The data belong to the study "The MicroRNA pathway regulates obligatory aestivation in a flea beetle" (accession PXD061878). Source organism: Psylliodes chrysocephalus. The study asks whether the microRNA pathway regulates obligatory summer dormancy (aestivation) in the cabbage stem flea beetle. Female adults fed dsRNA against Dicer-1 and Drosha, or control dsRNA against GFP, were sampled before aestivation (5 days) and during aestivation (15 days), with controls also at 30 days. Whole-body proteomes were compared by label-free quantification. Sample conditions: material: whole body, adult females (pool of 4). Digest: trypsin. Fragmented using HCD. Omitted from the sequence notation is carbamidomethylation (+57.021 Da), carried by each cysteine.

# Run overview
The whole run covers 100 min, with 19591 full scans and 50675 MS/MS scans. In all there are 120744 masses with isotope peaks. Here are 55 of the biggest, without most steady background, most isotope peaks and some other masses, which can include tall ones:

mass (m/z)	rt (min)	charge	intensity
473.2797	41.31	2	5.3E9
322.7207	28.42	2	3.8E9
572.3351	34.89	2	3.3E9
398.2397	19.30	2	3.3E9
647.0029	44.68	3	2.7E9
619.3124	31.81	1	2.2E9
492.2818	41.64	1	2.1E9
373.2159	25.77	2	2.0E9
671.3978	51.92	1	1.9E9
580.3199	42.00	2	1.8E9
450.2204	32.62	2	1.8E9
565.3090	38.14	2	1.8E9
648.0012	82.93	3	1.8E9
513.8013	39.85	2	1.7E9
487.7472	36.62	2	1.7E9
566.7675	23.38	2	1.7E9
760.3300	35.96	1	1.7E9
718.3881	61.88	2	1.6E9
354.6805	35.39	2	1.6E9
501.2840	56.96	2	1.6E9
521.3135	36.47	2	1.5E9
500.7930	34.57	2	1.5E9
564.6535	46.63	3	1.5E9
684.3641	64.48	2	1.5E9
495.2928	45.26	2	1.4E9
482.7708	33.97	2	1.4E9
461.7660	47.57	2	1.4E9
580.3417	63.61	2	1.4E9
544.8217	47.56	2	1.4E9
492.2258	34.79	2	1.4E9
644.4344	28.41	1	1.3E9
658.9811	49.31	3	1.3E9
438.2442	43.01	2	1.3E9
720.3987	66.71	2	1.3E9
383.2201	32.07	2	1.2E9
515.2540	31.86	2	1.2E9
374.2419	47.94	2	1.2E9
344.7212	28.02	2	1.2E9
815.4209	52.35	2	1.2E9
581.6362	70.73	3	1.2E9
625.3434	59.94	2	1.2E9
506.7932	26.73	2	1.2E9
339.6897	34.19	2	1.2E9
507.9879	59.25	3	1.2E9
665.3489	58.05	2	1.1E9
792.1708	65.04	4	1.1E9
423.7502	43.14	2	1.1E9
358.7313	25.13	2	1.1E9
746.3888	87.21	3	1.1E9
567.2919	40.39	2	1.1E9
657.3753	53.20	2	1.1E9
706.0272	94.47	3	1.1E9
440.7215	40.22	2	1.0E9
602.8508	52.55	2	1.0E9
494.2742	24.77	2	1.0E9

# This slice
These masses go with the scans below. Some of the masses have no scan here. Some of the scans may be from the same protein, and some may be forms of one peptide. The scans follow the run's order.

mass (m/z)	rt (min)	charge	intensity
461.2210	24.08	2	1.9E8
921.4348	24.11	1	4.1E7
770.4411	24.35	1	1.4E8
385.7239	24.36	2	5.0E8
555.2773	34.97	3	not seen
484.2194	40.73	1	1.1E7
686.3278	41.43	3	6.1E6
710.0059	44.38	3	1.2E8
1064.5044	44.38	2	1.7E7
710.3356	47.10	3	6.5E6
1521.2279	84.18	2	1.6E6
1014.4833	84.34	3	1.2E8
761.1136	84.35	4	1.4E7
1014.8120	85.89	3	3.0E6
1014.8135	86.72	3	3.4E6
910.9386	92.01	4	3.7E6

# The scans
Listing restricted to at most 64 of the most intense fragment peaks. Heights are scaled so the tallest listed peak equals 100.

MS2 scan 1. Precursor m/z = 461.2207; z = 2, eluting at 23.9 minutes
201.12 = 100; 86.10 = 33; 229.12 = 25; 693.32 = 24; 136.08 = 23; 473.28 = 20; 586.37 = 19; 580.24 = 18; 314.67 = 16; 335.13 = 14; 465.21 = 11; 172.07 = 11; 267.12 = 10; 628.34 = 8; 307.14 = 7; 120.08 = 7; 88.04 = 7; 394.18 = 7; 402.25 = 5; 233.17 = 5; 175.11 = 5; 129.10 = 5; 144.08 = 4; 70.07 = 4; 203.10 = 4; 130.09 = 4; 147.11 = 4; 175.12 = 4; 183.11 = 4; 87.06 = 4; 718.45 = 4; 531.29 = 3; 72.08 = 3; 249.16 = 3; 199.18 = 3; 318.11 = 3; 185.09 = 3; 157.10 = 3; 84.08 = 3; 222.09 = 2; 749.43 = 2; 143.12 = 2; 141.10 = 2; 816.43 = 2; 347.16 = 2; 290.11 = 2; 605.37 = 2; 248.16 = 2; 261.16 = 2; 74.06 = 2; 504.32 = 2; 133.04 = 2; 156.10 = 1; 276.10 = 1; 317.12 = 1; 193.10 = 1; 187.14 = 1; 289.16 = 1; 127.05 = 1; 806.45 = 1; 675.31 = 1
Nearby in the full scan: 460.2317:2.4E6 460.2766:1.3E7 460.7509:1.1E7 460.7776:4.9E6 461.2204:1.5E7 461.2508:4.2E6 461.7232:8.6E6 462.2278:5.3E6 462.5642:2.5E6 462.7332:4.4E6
Candidates:
* DILDASCK [very high, 99%]
Fragment matches:
* 147.11 = y_1
* 307.14 = y_2
* 394.18 = y_3
* 465.21 = y_4
* 580.24 = y_5
* 693.32 = y_6
* 347.16 = y_6^2+
* 229.12 = b_2
* 129.10 = y_1-H2O
* 130.09 = y_1-NH3
* 290.11 = y_2-NH3
* 675.31 = y_6-H2O
* 88.04 = a_1
* 201.12 = a_2
* 84.08 = immonium K-NH3
* 86.10 = immonium L/I
* 133.04 = immonium C(cam)
Likely also present: NGYIAINR, charge 2, m/z 460.75; its peaks: b_2 172.07, y_1 175.12, y_2 289.16, b_3 335.13, y_3 402.25, y_4 473.28, y_5 586.37, y_6 749.43, y_7 806.45

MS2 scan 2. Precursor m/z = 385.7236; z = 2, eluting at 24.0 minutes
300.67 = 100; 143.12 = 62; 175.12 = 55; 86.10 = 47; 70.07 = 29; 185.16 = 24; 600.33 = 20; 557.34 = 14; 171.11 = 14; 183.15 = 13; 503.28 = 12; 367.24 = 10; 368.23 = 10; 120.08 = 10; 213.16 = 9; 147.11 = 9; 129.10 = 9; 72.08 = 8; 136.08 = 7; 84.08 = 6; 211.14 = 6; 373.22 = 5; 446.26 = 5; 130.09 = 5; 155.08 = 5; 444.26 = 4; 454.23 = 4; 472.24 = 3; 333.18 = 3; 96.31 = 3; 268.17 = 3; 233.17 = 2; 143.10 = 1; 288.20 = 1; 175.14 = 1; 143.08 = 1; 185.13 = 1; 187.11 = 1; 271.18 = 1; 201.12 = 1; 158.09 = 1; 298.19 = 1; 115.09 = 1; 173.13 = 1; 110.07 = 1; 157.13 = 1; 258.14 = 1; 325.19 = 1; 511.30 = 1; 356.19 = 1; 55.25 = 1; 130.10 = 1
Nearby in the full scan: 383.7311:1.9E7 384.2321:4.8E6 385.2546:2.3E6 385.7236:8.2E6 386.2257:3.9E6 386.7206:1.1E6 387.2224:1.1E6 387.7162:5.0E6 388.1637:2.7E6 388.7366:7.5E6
Candidates:
* GLPGLGEK [very high, 99%]
Fragment matches:
* 147.11 = y_1
* 333.18 = y_3
* 446.26 = y_4
* 503.28 = y_5
* 600.33 = y_6
* 300.67 = y_6^2+
* 171.11 = b_2
* 268.17 = b_3
* 325.19 = b_4
* 129.10 = y_1-H2O
* 130.09 = y_1-NH3
* 258.14 = y_2-H2O
* 143.12 = a_2
* 155.08 = internal PG
* 183.15 = internal LP-CO
* 211.14 = internal LP
* 454.23 = internal PGLGE
* 70.07 = immonium P
* 84.08 = immonium K-NH3
* 86.10 = immonium L/I

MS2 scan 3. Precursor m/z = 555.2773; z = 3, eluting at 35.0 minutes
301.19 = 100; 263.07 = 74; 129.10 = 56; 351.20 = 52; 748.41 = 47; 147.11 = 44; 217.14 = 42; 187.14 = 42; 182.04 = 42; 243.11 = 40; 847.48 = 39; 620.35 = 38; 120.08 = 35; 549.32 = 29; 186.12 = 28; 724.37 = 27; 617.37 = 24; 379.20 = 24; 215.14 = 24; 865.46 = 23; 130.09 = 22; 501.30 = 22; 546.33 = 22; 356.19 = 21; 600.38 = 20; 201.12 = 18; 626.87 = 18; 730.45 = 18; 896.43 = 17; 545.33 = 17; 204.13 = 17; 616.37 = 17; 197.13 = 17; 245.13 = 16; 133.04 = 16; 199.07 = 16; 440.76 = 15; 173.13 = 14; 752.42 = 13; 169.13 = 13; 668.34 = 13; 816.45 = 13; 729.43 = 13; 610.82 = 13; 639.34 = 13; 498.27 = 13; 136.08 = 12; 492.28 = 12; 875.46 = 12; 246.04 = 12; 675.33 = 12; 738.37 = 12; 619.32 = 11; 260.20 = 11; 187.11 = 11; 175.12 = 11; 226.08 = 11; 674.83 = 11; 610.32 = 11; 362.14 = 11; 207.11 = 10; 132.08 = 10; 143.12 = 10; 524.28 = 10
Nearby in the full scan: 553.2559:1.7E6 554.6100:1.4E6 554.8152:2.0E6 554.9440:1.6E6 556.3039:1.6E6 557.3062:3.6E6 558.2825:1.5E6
Candidates: unassigned

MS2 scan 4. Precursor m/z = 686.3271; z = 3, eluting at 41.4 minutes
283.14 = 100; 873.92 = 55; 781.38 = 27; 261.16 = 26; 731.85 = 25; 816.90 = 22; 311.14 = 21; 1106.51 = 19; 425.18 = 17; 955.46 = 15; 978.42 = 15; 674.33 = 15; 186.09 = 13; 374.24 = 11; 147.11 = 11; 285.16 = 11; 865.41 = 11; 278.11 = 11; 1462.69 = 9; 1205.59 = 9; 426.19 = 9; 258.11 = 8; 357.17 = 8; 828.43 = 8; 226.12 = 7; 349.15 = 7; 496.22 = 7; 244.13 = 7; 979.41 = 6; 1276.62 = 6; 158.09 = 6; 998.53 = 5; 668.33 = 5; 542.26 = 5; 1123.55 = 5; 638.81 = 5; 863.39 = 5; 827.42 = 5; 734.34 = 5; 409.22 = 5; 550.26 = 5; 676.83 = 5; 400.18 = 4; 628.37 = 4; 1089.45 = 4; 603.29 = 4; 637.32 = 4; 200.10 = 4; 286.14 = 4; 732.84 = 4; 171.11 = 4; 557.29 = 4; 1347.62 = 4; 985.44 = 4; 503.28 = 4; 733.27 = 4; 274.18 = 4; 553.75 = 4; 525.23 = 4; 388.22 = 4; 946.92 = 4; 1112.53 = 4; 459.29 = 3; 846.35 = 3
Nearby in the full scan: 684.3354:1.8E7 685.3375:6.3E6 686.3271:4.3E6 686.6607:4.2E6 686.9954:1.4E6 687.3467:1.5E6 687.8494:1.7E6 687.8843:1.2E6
Candidates:
* FYNAVDAAVKDECAELNK [very high, 99%]
Fragment matches:
* 147.11 = y_1
* 261.16 = y_2
* 374.24 = y_3
* 503.28 = y_4
* 863.39 = y_7
* 978.42 = y_8
* 1106.51 = y_9
* 553.75 = y_9^2+
* 1205.59 = y_10
* 603.29 = y_10^2+
* 1276.62 = y_11
* 638.81 = y_11^2+
* 674.33 = y_12^2+
* 1462.69 = y_13
* 731.85 = y_13^2+
* 781.38 = y_14^2+
* 816.90 = y_15^2+
* 873.92 = y_16^2+
* 955.46 = y_17^2+
* 311.14 = b_2
* 425.18 = b_3
* 496.22 = b_4
* 244.13 = y_2-NH3
* 557.29 = y_5-NH3
* 865.41 = y_16-NH3^2+
* 946.92 = b_17-H2O^2+
* 283.14 = a_2
* 158.09 = internal NA-CO
* 171.11 = internal AV
* 186.09 = internal NA
* 258.11 = internal DAA
* 278.11 = internal YN
* 285.16 = internal NAV
* 286.14 = internal AVD
* 349.15 = internal YNA
* 357.17 = internal ELN

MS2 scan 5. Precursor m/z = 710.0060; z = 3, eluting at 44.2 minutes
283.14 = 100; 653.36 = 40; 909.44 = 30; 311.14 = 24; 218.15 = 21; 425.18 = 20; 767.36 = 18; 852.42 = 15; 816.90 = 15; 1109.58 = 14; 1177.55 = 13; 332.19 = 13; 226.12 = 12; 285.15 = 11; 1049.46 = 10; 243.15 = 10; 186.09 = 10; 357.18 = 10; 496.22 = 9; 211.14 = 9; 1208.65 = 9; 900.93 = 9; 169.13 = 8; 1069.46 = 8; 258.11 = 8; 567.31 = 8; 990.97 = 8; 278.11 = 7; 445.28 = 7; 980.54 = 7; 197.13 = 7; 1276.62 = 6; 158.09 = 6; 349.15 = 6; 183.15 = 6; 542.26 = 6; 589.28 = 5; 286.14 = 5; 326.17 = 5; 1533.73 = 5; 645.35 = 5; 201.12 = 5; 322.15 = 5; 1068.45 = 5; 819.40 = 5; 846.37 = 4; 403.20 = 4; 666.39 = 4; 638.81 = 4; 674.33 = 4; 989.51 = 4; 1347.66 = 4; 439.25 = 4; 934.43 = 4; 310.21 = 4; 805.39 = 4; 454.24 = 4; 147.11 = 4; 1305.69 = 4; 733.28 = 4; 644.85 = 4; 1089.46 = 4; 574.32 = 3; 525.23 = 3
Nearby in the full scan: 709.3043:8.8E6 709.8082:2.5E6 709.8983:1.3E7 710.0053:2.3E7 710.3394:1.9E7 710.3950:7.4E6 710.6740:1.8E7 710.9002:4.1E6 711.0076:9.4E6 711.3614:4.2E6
Against scan 4, this peptide measures about 71.04 Da heavier. Shared peaks include scan 4's b_2, b_3 and b_4. Moved by the same mass: scan 4's y_1 to 218.15 (y_2 here), y_2 to 332.19 (y_3 here), y_3 to 445.28 (y_4 here), y_4 to 574.32 (y_5 here), y_7 to 934.43 (y_8 here).
Candidates:
* FYNAVDAAVKDECAELNKA [very high, 99%]
Fragment matches:
* 218.15 = y_2
* 332.19 = y_3
* 445.28 = y_4
* 574.32 = y_5
* 645.35 = y_6
* 805.39 = y_7
* 403.20 = y_7^2+
* 934.43 = y_8
* 1049.46 = y_9
* 525.23 = y_9^2+
* 1177.55 = y_10
* 589.28 = y_10^2+
* 1276.62 = y_11
* 638.81 = y_11^2+
* 1347.66 = y_12
* 674.33 = y_12^2+
* 1533.73 = y_14
* 767.36 = y_14^2+
* 816.90 = y_15^2+
* 852.42 = y_16^2+
* 909.44 = y_17^2+
* 990.97 = y_18^2+
* 311.14 = b_2
* 425.18 = b_3
* 496.22 = b_4
* 201.12 = y_2-NH3
* 900.93 = y_17-NH3^2+
* 283.14 = a_2
* 158.09 = internal NA-CO
* 186.09 = internal NA
* 243.15 = internal NK
* 258.11 = internal DAA
* 278.11 = internal YN
* 285.15 = internal NAV
* 349.15 = internal YNA
* 357.18 = internal ELN

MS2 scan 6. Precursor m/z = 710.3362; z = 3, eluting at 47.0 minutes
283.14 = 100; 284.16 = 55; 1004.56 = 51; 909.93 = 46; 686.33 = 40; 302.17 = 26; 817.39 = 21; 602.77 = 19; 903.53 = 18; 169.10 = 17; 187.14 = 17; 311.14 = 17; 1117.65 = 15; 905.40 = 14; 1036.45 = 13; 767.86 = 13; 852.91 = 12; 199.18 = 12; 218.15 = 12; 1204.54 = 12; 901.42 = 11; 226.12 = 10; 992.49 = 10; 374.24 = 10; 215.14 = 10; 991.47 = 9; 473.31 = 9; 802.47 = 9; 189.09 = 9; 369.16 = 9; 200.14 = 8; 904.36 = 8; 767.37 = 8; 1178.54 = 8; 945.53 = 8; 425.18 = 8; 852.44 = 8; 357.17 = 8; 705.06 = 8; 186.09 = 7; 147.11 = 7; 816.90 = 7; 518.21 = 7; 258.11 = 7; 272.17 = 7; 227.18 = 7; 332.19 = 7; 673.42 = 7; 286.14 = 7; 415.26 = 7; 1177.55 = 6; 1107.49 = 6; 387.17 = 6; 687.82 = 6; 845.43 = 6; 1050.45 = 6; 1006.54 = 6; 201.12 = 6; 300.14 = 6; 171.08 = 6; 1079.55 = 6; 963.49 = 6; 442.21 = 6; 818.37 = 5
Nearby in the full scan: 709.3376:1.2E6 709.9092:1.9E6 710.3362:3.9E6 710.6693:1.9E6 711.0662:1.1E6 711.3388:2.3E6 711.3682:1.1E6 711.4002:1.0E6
Candidates:
* FYNAVDAAVKDECAELN[Deamidated]KA [low, 50%]
Fragment matches:
* 218.15 = y_2
* 1050.45 = y_9
* 1178.54 = y_10
* 767.86 = y_14^2+
* 817.39 = y_15^2+
* 852.91 = y_16^2+
* 909.93 = y_17^2+
* 991.47 = y_18^2+
* 311.14 = b_2
* 425.18 = b_3
* 1079.55 = b_10
* 200.14 = y_2-H2O
* 201.12 = y_2-NH3
* 901.42 = y_17-NH3^2+
* 1177.55 = b_11-NH3
* 283.14 = a_2
* 258.11 = internal DAA
* 286.14 = internal AVD
* 357.17 = internal AVDA

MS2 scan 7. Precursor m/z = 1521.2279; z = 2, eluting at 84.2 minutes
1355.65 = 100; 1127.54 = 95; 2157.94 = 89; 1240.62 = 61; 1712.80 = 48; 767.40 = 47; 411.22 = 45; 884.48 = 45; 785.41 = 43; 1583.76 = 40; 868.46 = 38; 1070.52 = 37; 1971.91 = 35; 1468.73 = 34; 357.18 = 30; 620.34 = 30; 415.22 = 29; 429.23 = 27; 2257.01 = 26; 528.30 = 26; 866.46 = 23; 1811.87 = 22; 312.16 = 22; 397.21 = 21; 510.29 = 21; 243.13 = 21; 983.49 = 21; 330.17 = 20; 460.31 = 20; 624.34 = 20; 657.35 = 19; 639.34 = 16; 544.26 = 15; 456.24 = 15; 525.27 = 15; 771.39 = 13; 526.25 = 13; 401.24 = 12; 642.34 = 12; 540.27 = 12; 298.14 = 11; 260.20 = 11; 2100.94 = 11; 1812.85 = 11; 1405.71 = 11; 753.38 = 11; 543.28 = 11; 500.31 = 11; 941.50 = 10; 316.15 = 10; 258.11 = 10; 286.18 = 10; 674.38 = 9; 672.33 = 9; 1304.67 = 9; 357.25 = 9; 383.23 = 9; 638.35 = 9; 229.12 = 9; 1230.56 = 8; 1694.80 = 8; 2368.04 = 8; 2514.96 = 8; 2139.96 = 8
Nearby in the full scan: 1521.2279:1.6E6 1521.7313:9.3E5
Candidates:
* IESVVEQVGECVEDIDLGSDTFCSLIK [very high, 99%]
Fragment matches:
* 260.20 = y_2
* 460.31 = y_4
* 620.34 = y_5
* 767.40 = y_6
* 868.46 = y_7
* 983.49 = y_8
* 1127.54 = y_10
* 1240.62 = y_11
* 1355.65 = y_12
* 1468.73 = y_13
* 1583.76 = y_14
* 1712.80 = y_15
* 1811.87 = y_16
* 2100.94 = y_18
* 2257.01 = y_20
* 243.13 = b_2
* 330.17 = b_3
* 429.23 = b_4
* 528.30 = b_5
* 657.35 = b_6
* 785.41 = b_7
* 884.48 = b_8
* 941.50 = b_9
* 1070.52 = b_10
* 1230.56 = b_11
* 1971.91 = b_18
* 1694.80 = y_15-H2O
* 2139.96 = y_19-H2O
* 2368.04 = y_21-NH3
* 312.16 = b_3-H2O
* 411.22 = b_4-H2O
* 510.29 = b_5-H2O
* 639.34 = b_6-H2O
* 866.46 = b_8-H2O
* 401.24 = a_4
* 500.31 = a_5
* 229.12 = internal VE
* 258.11 = internal EQ
* 286.18 = internal SVV
* 298.14 = internal ESV-H2O
* 316.15 = internal ESV
* 357.18 = internal VEQ
* 415.22 = internal ESVV
* 456.24 = internal VVEQ

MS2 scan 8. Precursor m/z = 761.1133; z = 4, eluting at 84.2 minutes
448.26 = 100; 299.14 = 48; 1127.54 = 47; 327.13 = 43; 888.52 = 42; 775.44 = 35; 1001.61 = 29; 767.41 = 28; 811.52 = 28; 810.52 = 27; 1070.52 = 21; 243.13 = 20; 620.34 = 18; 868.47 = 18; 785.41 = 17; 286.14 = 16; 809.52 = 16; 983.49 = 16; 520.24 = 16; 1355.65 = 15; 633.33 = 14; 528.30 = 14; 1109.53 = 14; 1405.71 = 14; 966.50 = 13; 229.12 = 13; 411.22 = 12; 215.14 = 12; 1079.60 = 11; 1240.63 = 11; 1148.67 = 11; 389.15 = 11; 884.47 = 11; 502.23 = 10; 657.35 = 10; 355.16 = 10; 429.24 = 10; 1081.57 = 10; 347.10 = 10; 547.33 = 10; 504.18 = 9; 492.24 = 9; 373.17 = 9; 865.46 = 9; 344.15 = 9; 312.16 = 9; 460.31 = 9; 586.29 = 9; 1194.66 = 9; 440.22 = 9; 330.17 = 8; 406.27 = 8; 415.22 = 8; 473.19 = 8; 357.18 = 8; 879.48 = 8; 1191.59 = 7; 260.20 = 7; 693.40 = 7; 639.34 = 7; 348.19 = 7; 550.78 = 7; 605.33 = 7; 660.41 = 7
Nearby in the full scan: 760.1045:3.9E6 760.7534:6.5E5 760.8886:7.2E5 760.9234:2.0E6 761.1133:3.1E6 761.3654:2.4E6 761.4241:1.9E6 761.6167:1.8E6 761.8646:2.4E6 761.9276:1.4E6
The same neutral mass as scan 7, at another charge and at about the same time. Shared peaks include scan 7's y_4, y_5, y_6, y_7, y_8, y_10, y_11 and y_12.
Candidates:
* IESVVEQVGECVEDIDLGSDTFCSLIK [very high, 99%]
Fragment matches:
* 260.20 = y_2
* 460.31 = y_4
* 620.34 = y_5
* 767.41 = y_6
* 868.47 = y_7
* 983.49 = y_8
* 492.24 = y_8^2+
* 1127.54 = y_10
* 1240.63 = y_11
* 1355.65 = y_12
* 243.13 = b_2
* 330.17 = b_3
* 429.24 = b_4
* 528.30 = b_5
* 657.35 = b_6
* 785.41 = b_7
* 884.47 = b_8
* 1109.53 = y_10-H2O
* 312.16 = b_3-H2O
* 411.22 = b_4-H2O
* 639.34 = b_6-H2O
* 215.14 = a_2
* 286.14 = internal VGE
* 344.15 = internal VED
* 347.10 = internal GEC
* 357.18 = internal VEQ
* 373.17 = internal DLGS
* 415.22 = internal ESVV
* 473.19 = internal EDID
* 504.18 = internal CVED

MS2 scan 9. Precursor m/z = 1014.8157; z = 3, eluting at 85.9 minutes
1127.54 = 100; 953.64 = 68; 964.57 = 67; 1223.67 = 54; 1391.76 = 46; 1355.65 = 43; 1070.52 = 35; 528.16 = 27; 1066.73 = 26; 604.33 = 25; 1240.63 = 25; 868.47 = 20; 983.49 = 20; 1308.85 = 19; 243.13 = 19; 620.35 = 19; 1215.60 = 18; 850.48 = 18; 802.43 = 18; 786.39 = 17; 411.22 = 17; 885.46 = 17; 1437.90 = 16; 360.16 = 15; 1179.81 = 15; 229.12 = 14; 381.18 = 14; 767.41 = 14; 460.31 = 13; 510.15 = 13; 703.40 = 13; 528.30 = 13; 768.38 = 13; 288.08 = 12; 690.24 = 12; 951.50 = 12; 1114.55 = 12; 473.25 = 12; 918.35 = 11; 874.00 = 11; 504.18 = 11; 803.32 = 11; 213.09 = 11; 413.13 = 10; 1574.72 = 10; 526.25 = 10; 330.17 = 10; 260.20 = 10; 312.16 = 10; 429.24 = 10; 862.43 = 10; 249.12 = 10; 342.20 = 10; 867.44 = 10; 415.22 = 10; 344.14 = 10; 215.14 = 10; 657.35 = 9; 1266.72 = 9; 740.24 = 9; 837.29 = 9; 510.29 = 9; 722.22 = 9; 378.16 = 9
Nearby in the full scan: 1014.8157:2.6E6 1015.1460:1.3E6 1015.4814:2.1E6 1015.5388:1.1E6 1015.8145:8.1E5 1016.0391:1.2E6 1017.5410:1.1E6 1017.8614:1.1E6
Against scan 7, the neutral mass is about 0.98 Da heavier. Recurring here: scan 7's y_4, y_5, y_6, y_7, y_8, y_10, y_11 and y_12. Shifted by that mass: that scan's b_7 to 786.39, b_8 to 885.46.
Candidates:
* IESVVEQ[Deamidated]VGECVEDIDLGSDTFCSLIK [high, 90%]
* IESVVEQVGECVEDIDLGSDTFCSLIK picked at isotope +1 [very low, 10%]
Fragment matches (first sequence):
* 260.20 = y_2
* 460.31 = y_4
* 620.35 = y_5
* 767.41 = y_6
* 868.47 = y_7
* 983.49 = y_8
* 1070.52 = y_9
* 1127.54 = y_10
* 1240.63 = y_11
* 1355.65 = y_12
* 243.13 = b_2
* 330.17 = b_3
* 429.24 = b_4
* 528.30 = b_5
* 657.35 = b_6
* 786.39 = b_7
* 885.46 = b_8
* 312.16 = b_3-H2O
* 411.22 = b_4-H2O
* 510.29 = b_5-H2O
* 768.38 = b_7-H2O
* 867.44 = b_8-H2O
* 215.14 = a_2
* 342.20 = internal IDL
* 344.14 = internal VED
* 415.22 = internal ESVV
* 504.18 = internal CVED

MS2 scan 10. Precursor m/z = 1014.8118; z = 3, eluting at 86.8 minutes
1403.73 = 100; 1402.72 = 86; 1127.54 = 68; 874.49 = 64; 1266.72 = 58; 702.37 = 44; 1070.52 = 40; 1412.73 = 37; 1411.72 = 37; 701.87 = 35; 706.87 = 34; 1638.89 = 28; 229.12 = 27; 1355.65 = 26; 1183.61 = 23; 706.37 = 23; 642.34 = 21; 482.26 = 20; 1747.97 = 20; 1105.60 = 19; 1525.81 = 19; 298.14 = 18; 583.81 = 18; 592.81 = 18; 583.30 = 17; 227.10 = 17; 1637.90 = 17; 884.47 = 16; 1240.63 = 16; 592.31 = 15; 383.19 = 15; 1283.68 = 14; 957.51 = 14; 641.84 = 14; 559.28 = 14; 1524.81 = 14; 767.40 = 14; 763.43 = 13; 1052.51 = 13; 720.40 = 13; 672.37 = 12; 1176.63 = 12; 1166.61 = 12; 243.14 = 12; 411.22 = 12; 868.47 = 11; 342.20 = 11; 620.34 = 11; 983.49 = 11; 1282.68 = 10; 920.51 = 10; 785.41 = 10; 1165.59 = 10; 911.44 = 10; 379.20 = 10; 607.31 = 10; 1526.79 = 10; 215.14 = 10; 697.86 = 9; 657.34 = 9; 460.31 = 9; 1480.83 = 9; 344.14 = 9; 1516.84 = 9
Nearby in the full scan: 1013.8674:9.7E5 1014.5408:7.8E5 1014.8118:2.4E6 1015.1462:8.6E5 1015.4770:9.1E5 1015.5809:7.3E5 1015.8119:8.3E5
Candidates:
* IESVVEQVGECVEDIDLGSDTFCSLIK picked at isotope +1 [moderate, 80%]
Fragment matches:
* 460.31 = y_4
* 620.34 = y_5
* 767.40 = y_6
* 868.47 = y_7
* 983.49 = y_8
* 1127.54 = y_10
* 1240.63 = y_11
* 1355.65 = y_12
* 243.14 = b_2
* 657.34 = b_6
* 785.41 = b_7
* 884.47 = b_8
* 1070.52 = b_10
* 411.22 = b_4-H2O
* 1052.51 = b_10-H2O
* 215.14 = a_2
* 342.20 = internal IDL
* 344.14 = internal VED

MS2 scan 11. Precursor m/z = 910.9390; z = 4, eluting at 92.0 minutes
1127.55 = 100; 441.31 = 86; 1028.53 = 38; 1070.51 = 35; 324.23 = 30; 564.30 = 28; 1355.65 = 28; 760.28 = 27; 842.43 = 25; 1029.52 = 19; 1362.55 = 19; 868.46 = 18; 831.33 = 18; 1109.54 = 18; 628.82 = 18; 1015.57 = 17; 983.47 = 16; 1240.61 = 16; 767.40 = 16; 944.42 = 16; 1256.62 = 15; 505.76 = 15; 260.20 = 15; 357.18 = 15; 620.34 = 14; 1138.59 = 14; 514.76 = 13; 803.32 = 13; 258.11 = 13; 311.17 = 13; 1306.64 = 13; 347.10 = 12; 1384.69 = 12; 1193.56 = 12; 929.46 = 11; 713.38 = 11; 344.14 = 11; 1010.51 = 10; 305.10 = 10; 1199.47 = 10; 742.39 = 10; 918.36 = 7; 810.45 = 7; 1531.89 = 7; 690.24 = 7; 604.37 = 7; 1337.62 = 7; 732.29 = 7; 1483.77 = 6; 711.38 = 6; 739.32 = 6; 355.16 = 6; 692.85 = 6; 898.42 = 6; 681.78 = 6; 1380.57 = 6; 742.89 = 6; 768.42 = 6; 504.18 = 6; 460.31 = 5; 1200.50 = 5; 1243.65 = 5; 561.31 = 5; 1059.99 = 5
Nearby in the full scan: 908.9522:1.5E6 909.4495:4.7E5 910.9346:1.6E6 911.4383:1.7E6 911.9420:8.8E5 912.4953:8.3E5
Against scan 7, the neutral mass is about 599.29 Da heavier. The peaks in common include that scan's y_4, y_5, y_6, y_7, y_8, y_10, y_11 and y_12. Moved by the same mass: scan 7's b_2 to 842.43 (b_7 here), b_3 to 929.46 (b_8 here), b_4 to 1028.53 (b_9 here), b_6 to 1256.62 (b_11 here), b_7 to 1384.69 (b_12 here).
Candidates:
* DIENKIESVVEQVGECVEDIDLGSDTFCSLIK [very high, 99%]
Fragment matches:
* 260.20 = y_2
* 460.31 = y_4
* 620.34 = y_5
* 767.40 = y_6
* 868.46 = y_7
* 983.47 = y_8
* 1070.51 = y_9
* 1127.55 = y_10
* 1240.61 = y_11
* 1355.65 = y_12
* 713.38 = b_6
* 842.43 = b_7
* 929.46 = b_8
* 1028.53 = b_9
* 514.76 = b_9^2+
* 564.30 = b_10^2+
* 1256.62 = b_11
* 628.82 = b_11^2+
* 1384.69 = b_12
* 692.85 = b_12^2+
* 1483.77 = b_13
* 742.39 = b_13^2+
* 1109.54 = y_10-H2O
* 1337.62 = y_12-H2O
* 1010.51 = b_9-H2O
* 505.76 = b_9-H2O^2+
* 258.11 = internal EQ
* 344.14 = internal VED
* 347.10 = internal GEC
* 357.18 = internal IEN
* 504.18 = internal CVED

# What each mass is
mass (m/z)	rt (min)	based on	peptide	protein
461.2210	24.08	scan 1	DILDASCK	Uncharacterized protein (A0A9P0CK82)
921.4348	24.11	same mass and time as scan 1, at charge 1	DILDASCK	Uncharacterized protein (A0A9P0CK82)
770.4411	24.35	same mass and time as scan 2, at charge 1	GLPGLGEK	Uncharacterized protein (A0A9P0CK82)
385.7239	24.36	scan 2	GLPGLGEK	Uncharacterized protein (A0A9P0CK82)
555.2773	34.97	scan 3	unknown	-
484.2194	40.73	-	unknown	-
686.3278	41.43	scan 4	FYNAVDAAVKDECAELNK	Uncharacterized protein (A0A9P0CK82)
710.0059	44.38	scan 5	FYNAVDAAVKDECAELNKA	Uncharacterized protein (A0A9P0CK82)
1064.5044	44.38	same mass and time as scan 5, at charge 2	FYNAVDAAVKDECAELNKA	Uncharacterized protein (A0A9P0CK82)
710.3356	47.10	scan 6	FYNAVDAAVKDECAELN[Deamidated]KA (only a guess)	Uncharacterized protein (A0A9P0CK82), if the peptide is right
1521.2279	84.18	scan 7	IESVVEQVGECVEDIDLGSDTFCSLIK	Uncharacterized protein (A0A9P0CK82)
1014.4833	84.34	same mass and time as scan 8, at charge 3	IESVVEQVGECVEDIDLGSDTFCSLIK	Uncharacterized protein (A0A9P0CK82)
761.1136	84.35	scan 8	IESVVEQVGECVEDIDLGSDTFCSLIK	Uncharacterized protein (A0A9P0CK82)
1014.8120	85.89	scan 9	IESVVEQ[Deamidated]VGECVEDIDLGSDTFCSLIK	Uncharacterized protein (A0A9P0CK82)
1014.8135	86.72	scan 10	IESVVEQVGECVEDIDLGSDTFCSLIK picked at isotope +1 (uncertain)	Uncharacterized protein (A0A9P0CK82), if the peptide is right
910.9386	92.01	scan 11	DIENKIESVVEQVGECVEDIDLGSDTFCSLIK	Uncharacterized protein (A0A9P0CK82)

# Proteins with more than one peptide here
- Scans 1, 2, 4, 5, 7, 8, 9 and 11: 6 peptides of Uncharacterized protein (PSYICH_LOCUS2365, A0A9P0CK82). These scans cover residues 64-95, 119-126, 195-202 and 213-231 of its 231 residues. Scans 6 and 10 may belong here too.